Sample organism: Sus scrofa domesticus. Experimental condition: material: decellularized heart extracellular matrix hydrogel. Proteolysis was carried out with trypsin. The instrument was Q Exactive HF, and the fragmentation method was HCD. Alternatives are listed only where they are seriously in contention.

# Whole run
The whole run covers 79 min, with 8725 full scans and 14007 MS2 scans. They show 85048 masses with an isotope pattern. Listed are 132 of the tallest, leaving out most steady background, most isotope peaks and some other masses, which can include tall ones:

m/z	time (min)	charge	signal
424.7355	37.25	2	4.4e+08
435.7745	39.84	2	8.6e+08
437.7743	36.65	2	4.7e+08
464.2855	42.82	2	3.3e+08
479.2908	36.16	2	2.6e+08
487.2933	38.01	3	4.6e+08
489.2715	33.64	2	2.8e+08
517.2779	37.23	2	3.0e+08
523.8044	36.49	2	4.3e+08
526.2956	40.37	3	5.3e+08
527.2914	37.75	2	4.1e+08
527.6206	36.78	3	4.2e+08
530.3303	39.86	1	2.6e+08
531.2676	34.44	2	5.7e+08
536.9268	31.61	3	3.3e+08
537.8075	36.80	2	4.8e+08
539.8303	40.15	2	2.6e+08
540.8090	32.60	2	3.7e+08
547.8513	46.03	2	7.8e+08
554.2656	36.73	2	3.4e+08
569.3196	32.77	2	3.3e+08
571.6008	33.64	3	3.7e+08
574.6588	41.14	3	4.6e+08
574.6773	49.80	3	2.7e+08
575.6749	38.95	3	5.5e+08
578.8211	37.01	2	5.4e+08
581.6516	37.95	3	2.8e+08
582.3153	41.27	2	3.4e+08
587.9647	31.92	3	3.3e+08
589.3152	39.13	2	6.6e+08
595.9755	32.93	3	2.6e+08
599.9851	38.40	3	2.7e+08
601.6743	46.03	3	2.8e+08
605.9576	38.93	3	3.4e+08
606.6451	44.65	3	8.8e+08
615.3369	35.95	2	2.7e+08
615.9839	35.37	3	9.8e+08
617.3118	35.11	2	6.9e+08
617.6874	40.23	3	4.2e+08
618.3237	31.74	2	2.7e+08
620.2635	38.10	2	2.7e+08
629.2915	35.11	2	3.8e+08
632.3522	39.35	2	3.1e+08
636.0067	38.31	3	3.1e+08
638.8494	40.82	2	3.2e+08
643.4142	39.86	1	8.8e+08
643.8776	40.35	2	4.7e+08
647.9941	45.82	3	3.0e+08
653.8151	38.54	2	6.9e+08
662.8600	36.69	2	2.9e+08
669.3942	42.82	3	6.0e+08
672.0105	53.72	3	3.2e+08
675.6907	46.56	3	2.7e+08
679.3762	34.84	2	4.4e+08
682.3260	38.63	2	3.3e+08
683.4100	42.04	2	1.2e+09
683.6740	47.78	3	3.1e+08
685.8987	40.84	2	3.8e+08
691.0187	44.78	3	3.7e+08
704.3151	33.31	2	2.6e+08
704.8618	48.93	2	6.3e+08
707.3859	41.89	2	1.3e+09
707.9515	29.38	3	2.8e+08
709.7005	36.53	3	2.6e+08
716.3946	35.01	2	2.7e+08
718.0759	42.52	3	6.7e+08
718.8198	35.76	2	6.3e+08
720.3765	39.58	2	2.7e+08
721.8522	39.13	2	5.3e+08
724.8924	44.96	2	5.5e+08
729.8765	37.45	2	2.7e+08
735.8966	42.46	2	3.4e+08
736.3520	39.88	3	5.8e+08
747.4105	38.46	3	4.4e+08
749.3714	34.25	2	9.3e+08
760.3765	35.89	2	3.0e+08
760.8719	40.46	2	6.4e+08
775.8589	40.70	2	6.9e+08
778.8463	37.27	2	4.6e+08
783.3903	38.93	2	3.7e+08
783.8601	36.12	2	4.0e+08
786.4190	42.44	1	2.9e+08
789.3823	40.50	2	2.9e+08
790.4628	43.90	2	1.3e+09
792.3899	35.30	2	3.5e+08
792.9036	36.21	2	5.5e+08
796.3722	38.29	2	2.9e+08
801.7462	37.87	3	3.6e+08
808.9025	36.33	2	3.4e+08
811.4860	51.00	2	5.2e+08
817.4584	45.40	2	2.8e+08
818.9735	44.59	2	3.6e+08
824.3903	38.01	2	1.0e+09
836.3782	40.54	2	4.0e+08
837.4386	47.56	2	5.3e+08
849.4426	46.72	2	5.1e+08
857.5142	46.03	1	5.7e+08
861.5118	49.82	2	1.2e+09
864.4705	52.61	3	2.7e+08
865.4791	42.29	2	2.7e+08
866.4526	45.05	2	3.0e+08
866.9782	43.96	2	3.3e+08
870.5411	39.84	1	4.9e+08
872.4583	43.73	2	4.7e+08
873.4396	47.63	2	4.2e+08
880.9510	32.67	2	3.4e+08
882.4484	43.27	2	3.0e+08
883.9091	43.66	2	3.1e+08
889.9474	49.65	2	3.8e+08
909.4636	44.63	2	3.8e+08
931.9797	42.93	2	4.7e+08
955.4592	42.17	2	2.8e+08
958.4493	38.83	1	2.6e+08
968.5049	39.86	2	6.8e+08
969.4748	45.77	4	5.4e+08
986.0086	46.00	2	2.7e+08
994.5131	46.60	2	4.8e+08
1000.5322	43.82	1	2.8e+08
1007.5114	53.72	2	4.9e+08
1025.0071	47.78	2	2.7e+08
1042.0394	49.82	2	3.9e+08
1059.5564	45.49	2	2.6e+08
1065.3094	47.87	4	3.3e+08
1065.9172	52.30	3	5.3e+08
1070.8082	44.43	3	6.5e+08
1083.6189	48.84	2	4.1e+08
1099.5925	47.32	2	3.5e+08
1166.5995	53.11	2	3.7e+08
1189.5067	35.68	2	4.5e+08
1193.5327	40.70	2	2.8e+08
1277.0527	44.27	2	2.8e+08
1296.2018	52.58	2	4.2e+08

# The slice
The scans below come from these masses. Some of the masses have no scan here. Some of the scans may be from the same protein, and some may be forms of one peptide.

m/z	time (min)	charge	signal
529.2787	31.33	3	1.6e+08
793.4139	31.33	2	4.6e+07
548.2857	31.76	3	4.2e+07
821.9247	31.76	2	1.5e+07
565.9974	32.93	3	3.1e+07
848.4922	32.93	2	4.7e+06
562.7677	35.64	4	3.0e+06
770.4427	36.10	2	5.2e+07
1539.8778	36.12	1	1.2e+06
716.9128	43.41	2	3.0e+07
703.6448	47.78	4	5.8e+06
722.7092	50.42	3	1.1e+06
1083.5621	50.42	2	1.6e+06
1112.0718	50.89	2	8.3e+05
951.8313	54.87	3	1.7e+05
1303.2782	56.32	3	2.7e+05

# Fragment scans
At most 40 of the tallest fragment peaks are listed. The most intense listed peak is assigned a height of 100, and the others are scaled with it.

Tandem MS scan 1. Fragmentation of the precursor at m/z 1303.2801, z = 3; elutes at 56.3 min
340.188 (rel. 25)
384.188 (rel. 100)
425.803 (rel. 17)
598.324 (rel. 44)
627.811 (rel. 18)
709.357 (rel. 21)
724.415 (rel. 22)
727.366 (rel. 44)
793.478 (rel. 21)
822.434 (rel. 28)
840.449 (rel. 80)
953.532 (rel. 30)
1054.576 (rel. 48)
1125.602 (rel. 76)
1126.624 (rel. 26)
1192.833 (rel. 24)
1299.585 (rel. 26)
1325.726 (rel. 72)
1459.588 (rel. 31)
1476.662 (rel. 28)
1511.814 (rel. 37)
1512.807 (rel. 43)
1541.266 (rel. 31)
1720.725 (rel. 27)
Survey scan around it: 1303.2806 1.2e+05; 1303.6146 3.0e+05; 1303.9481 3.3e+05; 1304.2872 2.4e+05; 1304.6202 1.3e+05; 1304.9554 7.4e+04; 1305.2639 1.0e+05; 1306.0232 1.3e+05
What each peak is:
340.188  internal-LPE
384.188  y3
598.324  y5
709.357  y6-H2O
727.366  y6
822.434  y7-H2O
840.449  y7
953.532  y8
1054.576  y9
1125.602  y10
1299.585  b12-NH3
1325.726  y12
1476.662  b13
1511.814  y13
1512.807  y13 isotope
Call: GLPELTNENGQYC[Carbamidomethyl]PFSC[Carbamidomethyl]ETQAWSIATILETLHDL, 0.90
Protein: Glycogen debranching enzyme (A0A8D2C351)

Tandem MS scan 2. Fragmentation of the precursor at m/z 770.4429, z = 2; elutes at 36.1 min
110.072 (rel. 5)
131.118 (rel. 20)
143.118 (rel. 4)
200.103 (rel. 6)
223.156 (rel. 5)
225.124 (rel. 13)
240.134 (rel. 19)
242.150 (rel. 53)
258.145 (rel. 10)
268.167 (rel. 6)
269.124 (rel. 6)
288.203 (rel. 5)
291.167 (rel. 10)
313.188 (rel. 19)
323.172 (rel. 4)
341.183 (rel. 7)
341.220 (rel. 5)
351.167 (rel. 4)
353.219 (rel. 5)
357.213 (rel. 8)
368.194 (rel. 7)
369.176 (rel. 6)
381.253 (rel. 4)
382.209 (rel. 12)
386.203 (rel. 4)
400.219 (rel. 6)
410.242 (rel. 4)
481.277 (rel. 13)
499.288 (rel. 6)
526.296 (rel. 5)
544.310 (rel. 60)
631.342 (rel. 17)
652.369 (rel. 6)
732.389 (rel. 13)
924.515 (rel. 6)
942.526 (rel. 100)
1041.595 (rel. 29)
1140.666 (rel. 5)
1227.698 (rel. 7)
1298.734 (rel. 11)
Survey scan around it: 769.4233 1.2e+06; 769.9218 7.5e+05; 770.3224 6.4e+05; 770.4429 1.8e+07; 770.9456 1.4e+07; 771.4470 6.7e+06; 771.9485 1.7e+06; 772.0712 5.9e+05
What each peak is:
200.103  internal-QA
225.124  b2-NH3
240.134  internal-ASV-H2O
242.150  b2
258.145  internal-ASV
291.167  y3
313.188  b3
341.183  internal-SPGV
357.213  internal-ASVV
382.209  b4-H2O
386.203  internal-QASV
400.219  b4
481.277  b5-H2O
499.288  b5
526.296  y6-H2O
544.310  y6
631.342  y7
732.389  y8
924.515  y10-H2O
942.526  y10
1041.595  y11
1140.666  y12
1227.698  y13
1298.734  y14
Call: LQASVVPLTSPGVSGK, 0.99
Protein: a variant or close relative of Collagen alpha-3(VI) chain (COL6A3, A0A8D0XST9)

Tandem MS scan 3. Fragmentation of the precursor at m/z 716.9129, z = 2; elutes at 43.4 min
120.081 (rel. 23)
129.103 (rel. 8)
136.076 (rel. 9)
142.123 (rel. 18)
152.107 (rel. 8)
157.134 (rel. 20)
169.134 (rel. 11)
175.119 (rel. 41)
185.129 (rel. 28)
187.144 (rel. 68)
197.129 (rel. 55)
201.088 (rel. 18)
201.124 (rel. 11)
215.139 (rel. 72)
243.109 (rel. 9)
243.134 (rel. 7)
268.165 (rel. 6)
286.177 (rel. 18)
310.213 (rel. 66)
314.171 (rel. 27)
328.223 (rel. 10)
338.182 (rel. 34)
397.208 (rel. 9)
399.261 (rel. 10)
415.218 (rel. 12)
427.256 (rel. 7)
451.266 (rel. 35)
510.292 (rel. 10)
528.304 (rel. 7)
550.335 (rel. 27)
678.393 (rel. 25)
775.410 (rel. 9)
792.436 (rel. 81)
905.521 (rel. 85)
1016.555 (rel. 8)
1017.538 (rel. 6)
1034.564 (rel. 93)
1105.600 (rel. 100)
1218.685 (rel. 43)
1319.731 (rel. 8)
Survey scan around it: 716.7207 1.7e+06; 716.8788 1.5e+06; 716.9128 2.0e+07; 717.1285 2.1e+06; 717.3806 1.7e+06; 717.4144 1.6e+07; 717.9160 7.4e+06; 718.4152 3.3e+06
What each peak is:
136.076  immonium Y
157.134  internal-LA-CO
175.119  y1
185.129  internal-LA
187.144  a2
197.129  b2-H2O
201.088  internal-AE
215.139  b2
243.109  internal-NQ
243.134  internal-EL
268.165  internal-TLA-H2O
286.177  internal-TLA
310.213  b3-H2O
314.171  internal-LAE
328.223  b3
338.182  y2
399.261  b4
415.218  internal-TLAE
427.256  internal-LAEL
451.266  y3
510.292  b5-H2O
528.304  b5
550.335  y4
678.393  y5
775.410  y6-NH3
792.436  y6
905.521  y7
1016.555  y8-H2O
1017.538  y8-NH3
1034.564  y8
1105.600  y9
1218.685  y10
1319.731  y11
Call: LTLAELNQVLYR, 0.99
Protein: Glycogen debranching enzyme (A0A8D2C351)

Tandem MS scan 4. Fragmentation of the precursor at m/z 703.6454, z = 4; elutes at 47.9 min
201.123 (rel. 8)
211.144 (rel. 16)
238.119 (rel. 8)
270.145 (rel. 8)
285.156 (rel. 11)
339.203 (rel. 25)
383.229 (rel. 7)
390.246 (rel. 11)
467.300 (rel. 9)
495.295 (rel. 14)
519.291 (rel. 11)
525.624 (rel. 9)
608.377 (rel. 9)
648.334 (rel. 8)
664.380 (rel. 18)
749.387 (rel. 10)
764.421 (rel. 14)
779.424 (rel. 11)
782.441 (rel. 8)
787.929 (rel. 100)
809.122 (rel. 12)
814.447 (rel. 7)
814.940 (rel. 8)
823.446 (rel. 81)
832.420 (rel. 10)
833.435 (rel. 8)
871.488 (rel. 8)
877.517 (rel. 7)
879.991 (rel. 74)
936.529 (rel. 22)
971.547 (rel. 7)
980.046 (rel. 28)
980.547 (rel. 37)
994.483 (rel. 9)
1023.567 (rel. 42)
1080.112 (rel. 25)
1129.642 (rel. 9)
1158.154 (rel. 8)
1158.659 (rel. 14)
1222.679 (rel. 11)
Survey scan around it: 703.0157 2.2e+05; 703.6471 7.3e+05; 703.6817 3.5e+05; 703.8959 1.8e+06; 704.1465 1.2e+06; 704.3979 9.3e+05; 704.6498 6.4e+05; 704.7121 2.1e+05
What each peak is:
201.123  internal-LS
211.144  internal-PL
238.119  b3-H2O
285.156  internal-QGV
339.203  internal-PLQ
390.246  y3
495.295  internal-PLQGV
519.291  y4
525.624  y14+++
608.377  internal-PLQGVL
648.334  y5
749.387  y6
779.424  y14-NH3++
787.929  y14++
814.447  y15-H2O++
814.940  y15-NH3++
823.446  y15++
832.420  y7-H2O
871.488  y16-NH3++
879.991  y16++
936.529  y17++
971.547  y18-NH3++
980.046  y18++
980.547  y18++ isotope
994.483  y9
1023.567  y19++
1080.112  y20++
1129.642  y21++
1158.154  y22++
1158.659  y22++ isotope
Call: ASPLQGVLSSLLAPLRTLSGTTEESKR, 0.99
Protein: a variant or close relative of Collagen alpha-3(VI) chain (COL6A3, A0A8D0XST9)

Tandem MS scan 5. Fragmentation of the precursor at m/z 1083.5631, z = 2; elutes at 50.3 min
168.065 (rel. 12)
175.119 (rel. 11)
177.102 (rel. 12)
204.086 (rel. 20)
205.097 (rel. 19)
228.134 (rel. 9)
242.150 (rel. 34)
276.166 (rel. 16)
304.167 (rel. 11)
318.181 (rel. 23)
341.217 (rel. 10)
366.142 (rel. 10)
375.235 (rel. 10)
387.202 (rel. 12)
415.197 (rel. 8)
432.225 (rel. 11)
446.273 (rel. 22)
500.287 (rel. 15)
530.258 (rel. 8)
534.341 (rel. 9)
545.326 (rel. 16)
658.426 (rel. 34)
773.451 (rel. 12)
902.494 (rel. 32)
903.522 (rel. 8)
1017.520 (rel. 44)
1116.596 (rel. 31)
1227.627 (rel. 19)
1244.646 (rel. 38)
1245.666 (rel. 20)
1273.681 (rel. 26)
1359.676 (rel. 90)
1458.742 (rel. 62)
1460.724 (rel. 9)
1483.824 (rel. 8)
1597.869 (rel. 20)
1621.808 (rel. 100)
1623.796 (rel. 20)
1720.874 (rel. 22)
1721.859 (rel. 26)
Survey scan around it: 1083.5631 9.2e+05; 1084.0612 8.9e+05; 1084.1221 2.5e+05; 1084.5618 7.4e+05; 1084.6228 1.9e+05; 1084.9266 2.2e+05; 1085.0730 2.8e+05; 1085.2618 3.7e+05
What each peak is:
175.119  y1
177.102  a2
205.097  b2
228.134  internal-QV
242.150  internal-IQ
276.166  y2
318.181  b3
341.217  internal-IQV
375.235  y3
446.273  y4
658.426  y6
773.451  y7
902.494  y8
1017.520  y9
1116.596  y10
1227.627  y11-NH3
1244.646  y11
1359.676  y12
1458.742  y13
1621.808  y14
Call: GFIQVYVDQVDEDIVAVTR, 0.99
Protein: Glycogen debranching enzyme (A0A8D2C351)

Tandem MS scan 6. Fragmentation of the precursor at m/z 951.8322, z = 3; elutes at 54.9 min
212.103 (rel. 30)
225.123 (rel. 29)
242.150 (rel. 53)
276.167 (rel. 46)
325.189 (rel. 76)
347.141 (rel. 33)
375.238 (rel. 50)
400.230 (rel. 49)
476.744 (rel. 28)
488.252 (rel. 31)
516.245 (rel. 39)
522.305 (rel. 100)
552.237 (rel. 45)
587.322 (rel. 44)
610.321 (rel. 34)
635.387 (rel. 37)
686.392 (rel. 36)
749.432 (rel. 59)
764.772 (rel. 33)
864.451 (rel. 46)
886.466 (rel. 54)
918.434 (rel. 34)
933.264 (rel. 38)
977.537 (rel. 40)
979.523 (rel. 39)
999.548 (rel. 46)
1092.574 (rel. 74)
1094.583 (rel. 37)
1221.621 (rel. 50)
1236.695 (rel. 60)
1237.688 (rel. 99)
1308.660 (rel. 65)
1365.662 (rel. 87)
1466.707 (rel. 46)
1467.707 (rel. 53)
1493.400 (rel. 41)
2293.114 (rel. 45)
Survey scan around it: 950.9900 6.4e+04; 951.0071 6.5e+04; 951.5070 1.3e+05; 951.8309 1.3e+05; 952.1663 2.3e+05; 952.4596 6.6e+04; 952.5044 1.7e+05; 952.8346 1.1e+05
What each peak is:
212.103  internal-PN
225.123  b2-NH3
242.150  b2
276.167  y2
325.189  internal-PNL
375.238  y3
488.252  internal-PNLY
522.305  y4
587.322  internal-PNLYV
635.387  y5
686.392  internal-PNLYVV
749.432  y6
864.451  y7
977.537  y8
1092.574  y9
1221.621  y10
1308.660  y11
1365.662  y12
1466.707  y13
1467.707  y13 isotope
Call: LQPNLYVVAELFTGSEDLDNIFVTR, 0.99
Protein: Glycogen debranching enzyme (A0A8D2C351)

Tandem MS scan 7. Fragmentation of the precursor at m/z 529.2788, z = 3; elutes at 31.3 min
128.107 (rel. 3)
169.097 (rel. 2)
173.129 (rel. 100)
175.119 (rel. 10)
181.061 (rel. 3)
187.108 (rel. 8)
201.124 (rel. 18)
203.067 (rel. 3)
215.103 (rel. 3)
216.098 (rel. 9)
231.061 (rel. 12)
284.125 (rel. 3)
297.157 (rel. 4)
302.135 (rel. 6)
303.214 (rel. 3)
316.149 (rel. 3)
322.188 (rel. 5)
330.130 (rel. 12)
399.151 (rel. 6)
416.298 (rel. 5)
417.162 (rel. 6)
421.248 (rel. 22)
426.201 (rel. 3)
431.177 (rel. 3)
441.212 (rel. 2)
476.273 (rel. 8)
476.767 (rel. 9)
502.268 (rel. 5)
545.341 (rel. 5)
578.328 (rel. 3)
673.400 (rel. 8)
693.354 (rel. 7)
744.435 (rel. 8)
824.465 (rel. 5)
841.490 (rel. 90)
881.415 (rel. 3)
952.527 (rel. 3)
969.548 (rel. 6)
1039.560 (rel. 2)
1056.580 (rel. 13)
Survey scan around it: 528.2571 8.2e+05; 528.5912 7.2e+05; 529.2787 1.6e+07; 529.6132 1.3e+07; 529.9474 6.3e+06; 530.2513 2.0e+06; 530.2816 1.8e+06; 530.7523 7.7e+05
What each peak is:
169.097  internal-PA
173.129  a2
175.119  y1
187.108  internal-VS
201.124  b2
203.067  internal-DD-CO
215.103  internal-DV
216.098  internal-SQ
231.061  internal-DD
284.125  internal-DVS-H2O
297.157  internal-QPA
302.135  internal-DVS
303.214  y2
316.149  b3
330.130  internal-DDV
416.298  y3
417.162  internal-DDVS
421.248  y7++
426.201  internal-PAQE
431.177  b4
476.273  y8-H2O++
476.767  y8-NH3++
545.341  y4
578.328  y10++
673.400  y5
693.354  y12++
744.435  y6
824.465  y7-NH3
841.490  y7
952.527  y8-NH3
969.548  y8
1039.560  y9-NH3
1056.580  y9
Call: SLDDVSQPAQELKR, 0.99
Protein: a variant or close relative of Collagen alpha-3(VI) chain (COL6A3, A0A8D0XST9)

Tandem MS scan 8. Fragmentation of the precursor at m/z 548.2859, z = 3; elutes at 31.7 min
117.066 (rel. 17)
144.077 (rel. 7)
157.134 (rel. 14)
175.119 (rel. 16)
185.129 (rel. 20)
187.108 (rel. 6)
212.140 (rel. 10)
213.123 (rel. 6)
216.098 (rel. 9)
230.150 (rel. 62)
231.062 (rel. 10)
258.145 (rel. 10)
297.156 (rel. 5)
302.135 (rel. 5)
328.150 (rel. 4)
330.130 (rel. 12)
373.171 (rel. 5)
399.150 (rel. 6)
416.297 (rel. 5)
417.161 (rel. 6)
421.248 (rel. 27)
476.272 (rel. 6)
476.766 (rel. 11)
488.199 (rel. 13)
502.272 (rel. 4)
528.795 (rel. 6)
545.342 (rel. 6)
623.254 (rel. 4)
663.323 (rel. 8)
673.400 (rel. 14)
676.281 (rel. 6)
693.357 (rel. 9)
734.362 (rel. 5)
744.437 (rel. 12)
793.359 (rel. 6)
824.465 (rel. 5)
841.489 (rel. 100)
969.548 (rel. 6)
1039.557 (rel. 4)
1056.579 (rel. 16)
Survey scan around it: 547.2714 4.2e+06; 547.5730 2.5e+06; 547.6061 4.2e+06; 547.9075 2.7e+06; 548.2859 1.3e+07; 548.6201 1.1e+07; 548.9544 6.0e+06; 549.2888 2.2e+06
Against scan 7, this peptide measures about 57.02 Da heavier. Recurring here: that scan's y4, y5, y6, y7, y7++, y8, y9 and y12++. Moved by the same mass: that scan's b2 to 258.145, b3 to 373.171, b4 to 488.199.
What each peak is:
117.066  a1
175.119  y1
187.108  internal-VS
216.098  internal-SQ
230.150  a2
231.062  internal-DD
258.145  b2
297.156  internal-QPA
302.135  internal-DVS
330.130  internal-DDV
373.171  b3
416.297  y3
417.161  internal-DDVS
421.248  y7++
476.272  y8-H2O++
476.766  y8-NH3++
488.199  b4
528.795  y9++
545.342  y4
673.400  y5
693.357  y12++
744.437  y6
824.465  y7-NH3
841.489  y7
969.548  y8
1039.557  y9-NH3
1056.579  y9
Call: [Carbamidomethyl]-SLDDVSQPAQELKR, 0.70
Protein: a variant or close relative of Collagen alpha-3(VI) chain (COL6A3, A0A8D0XST9), if the peptide is right

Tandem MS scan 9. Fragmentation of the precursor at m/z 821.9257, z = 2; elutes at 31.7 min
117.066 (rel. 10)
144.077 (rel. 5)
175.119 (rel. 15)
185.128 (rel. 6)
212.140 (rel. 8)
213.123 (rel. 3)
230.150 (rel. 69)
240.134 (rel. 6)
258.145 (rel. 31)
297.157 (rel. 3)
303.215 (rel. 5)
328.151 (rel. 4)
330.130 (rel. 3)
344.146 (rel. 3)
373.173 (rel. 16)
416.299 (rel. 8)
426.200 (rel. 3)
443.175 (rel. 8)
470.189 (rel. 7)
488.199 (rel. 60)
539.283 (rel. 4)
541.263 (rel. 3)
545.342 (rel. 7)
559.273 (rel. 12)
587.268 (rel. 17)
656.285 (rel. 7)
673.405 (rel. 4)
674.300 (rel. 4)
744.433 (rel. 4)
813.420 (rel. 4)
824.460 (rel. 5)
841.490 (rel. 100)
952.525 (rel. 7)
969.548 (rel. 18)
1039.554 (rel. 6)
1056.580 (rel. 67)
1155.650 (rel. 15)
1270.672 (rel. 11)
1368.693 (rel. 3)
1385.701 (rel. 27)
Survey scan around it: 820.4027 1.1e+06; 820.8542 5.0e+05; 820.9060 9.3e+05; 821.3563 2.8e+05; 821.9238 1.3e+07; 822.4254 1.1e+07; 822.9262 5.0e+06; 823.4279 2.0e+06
Relative to scan 7, the neutral mass is about 57.02 Da heavier. The peaks in common include that scan's y2, y3, y4, y5, y6, y7, y8 and y9. Shifted by that mass: scan 7's b2 to 258.145, b3 to 373.173, b4 to 488.199.
What each peak is:
117.066  a1
175.119  y1
230.150  a2
240.134  b2-H2O
258.145  b2
297.157  internal-QPA
303.215  y2
330.130  internal-DDV
344.146  internal-LDD
373.173  b3
416.299  y3
426.200  internal-PAQE
470.189  b4-H2O
488.199  b4
539.283  internal-PAQEL
545.342  y4
559.273  a5
587.268  b5
656.285  b6-H2O
673.405  y5
674.300  b6
744.433  y6
824.460  y7-NH3
841.490  y7
952.525  y8-NH3
969.548  y8
1039.554  y9-NH3
1056.580  y9
1155.650  y10
1270.672  y11
1385.701  y12
Call: [Carbamidomethyl]-SLDDVSQPAQELKR, 0.75
Protein: a variant or close relative of Collagen alpha-3(VI) chain (COL6A3, A0A8D0XST9), if the peptide is right

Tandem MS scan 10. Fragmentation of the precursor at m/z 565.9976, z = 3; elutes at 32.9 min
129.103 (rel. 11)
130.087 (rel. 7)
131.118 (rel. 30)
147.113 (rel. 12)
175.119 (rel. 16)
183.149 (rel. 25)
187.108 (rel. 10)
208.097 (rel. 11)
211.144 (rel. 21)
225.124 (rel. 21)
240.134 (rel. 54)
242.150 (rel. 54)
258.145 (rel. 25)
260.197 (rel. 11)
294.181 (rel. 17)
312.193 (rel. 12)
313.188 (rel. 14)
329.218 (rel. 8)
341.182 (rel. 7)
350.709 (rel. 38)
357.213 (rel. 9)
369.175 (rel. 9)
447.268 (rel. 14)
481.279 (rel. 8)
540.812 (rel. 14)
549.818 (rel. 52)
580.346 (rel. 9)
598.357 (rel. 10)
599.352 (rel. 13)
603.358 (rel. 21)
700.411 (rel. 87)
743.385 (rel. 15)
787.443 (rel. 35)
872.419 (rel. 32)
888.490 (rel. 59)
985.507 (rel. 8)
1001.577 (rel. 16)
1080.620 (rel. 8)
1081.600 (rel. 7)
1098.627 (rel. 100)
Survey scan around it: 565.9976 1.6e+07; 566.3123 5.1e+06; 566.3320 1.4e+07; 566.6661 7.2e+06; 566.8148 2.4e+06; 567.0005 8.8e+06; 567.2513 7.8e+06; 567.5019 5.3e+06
Relative to scan 2, the neutral mass is about 156.10 Da heavier. The peaks in common include that scan's b2 and b3. Moved by the same mass: that scan's y3 to 447.268 (y4 here), y6 to 700.411 (y7 here), y7 to 787.443 (y8 here), y8 to 888.490 (y9 here), y10 to 1098.627 (y11 here).
What each peak is:
175.119  y1
183.149  internal-PL-CO
187.108  internal-SV
211.144  internal-PL
225.124  b2-NH3
240.134  internal-ASV-H2O
242.150  b2
258.145  internal-ASV
294.181  internal-PLT-H2O
312.193  internal-PLT
313.188  b3
341.182  internal-SPGV
350.709  y7++
357.213  internal-ASVV
447.268  y4
481.279  b5-H2O
540.812  y11-H2O++
549.818  y11++
580.346  b6-H2O
598.357  b6
599.352  y12++
603.358  y6
700.411  y7
787.443  y8
888.490  y9
1001.577  y10
1080.620  y11-H2O
1081.600  y11-NH3
1098.627  y11
Call: LQASVVPLTSPGVSGKR, 0.99
Protein: a variant or close relative of Collagen alpha-3(VI) chain (COL6A3, A0A8D0XST9)

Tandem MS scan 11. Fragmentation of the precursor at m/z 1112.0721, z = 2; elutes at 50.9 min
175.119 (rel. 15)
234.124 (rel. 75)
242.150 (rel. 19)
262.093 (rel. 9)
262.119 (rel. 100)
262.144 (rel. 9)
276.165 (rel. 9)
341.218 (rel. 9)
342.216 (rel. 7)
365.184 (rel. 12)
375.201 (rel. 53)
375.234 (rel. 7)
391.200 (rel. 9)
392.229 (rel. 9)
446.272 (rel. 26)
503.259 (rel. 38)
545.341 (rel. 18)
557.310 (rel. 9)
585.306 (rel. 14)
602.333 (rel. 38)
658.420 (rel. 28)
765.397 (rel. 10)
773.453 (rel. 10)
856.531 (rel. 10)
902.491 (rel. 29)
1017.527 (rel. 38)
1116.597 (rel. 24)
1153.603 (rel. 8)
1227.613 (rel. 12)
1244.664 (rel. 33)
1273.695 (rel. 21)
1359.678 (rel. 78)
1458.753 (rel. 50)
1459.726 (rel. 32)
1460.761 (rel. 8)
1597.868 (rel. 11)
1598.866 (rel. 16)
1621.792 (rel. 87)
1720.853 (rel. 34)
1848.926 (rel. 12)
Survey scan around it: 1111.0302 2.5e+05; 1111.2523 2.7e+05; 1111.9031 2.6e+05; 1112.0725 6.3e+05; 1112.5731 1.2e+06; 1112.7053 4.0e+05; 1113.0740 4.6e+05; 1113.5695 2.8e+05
Against scan 5, this peptide measures about 57.02 Da heavier. Recurring here: that scan's y7, y8, y9, y10, y11, y12, y13 and y14. Moved by the same mass: scan 5's b2 to 262.119, b3 to 375.201.
What each peak is:
175.119  y1
234.124  a2
242.150  internal-IQ
262.119  b2
276.165  y2
341.218  internal-IQV
375.201  b3
375.234  y3
391.200  internal-QVY
446.272  y4
503.259  b4
545.341  y5
585.306  b5-NH3
602.333  b5
658.420  y6
765.397  b6
773.453  y7
902.491  y8
1017.527  y9
1116.597  y10
1227.613  y11-NH3
1244.664  y11
1359.678  y12
1458.753  y13
1621.792  y14
1720.853  y15
1848.926  b16
Call: [Carbamidomethyl]-GFIQVYVDQVDEDIVAVTR, 0.70
Protein: Glycogen debranching enzyme (A0A8D2C351), if the peptide is right

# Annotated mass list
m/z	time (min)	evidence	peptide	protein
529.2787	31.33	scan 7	SLDDVSQPAQELKR	a variant or close relative of COL6A3
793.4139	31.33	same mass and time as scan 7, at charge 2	SLDDVSQPAQELKR	a variant or close relative of COL6A3
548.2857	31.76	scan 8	[Carbamidomethyl]-SLDDVSQPAQELKR (uncertain)	a variant or close relative of COL6A3, if the peptide is right
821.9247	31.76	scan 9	[Carbamidomethyl]-SLDDVSQPAQELKR (uncertain)	a variant or close relative of COL6A3, if the peptide is right
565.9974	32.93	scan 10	LQASVVPLTSPGVSGKR	a variant or close relative of COL6A3
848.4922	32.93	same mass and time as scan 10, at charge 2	LQASVVPLTSPGVSGKR	a variant or close relative of COL6A3
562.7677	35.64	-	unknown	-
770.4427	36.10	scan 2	LQASVVPLTSPGVSGK	a variant or close relative of COL6A3
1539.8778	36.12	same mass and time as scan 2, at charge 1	LQASVVPLTSPGVSGK	a variant or close relative of COL6A3
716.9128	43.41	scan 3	LTLAELNQVLYR	Glycogen debranching enzyme (A0A8D2C351)
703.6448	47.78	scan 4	ASPLQGVLSSLLAPLRTLSGTTEESKR	a variant or close relative of COL6A3
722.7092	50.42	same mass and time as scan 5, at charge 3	GFIQVYVDQVDEDIVAVTR	Glycogen debranching enzyme (A0A8D2C351)
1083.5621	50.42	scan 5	GFIQVYVDQVDEDIVAVTR	Glycogen debranching enzyme (A0A8D2C351)
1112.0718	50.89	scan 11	[Carbamidomethyl]-GFIQVYVDQVDEDIVAVTR (uncertain)	Glycogen debranching enzyme (A0A8D2C351), if the peptide is right
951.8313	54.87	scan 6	LQPNLYVVAELFTGSEDLDNIFVTR	Glycogen debranching enzyme (A0A8D2C351)
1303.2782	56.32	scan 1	GLPELTNENGQYC[Carbamidomethyl]PFSC[Carbamidomethyl]ETQAWSIATILETLHDL	Glycogen debranching enzyme (A0A8D2C351)

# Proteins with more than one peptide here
- Scans 1, 3, 5 and 6: 4 peptides of Glycogen debranching enzyme (A0A8D2C351). These scans cover residues 555-579, 725-743, 908-919 and 1508-1541 of its 1541 residues. Scan 11 may belong here too.
- Scans 2, 4, 7 and 10: 4 peptides of Collagen alpha-3(VI) chain (COL6A3, A0A8D0XST9) or of its close relatives. Scans 8 and 9 may belong here too.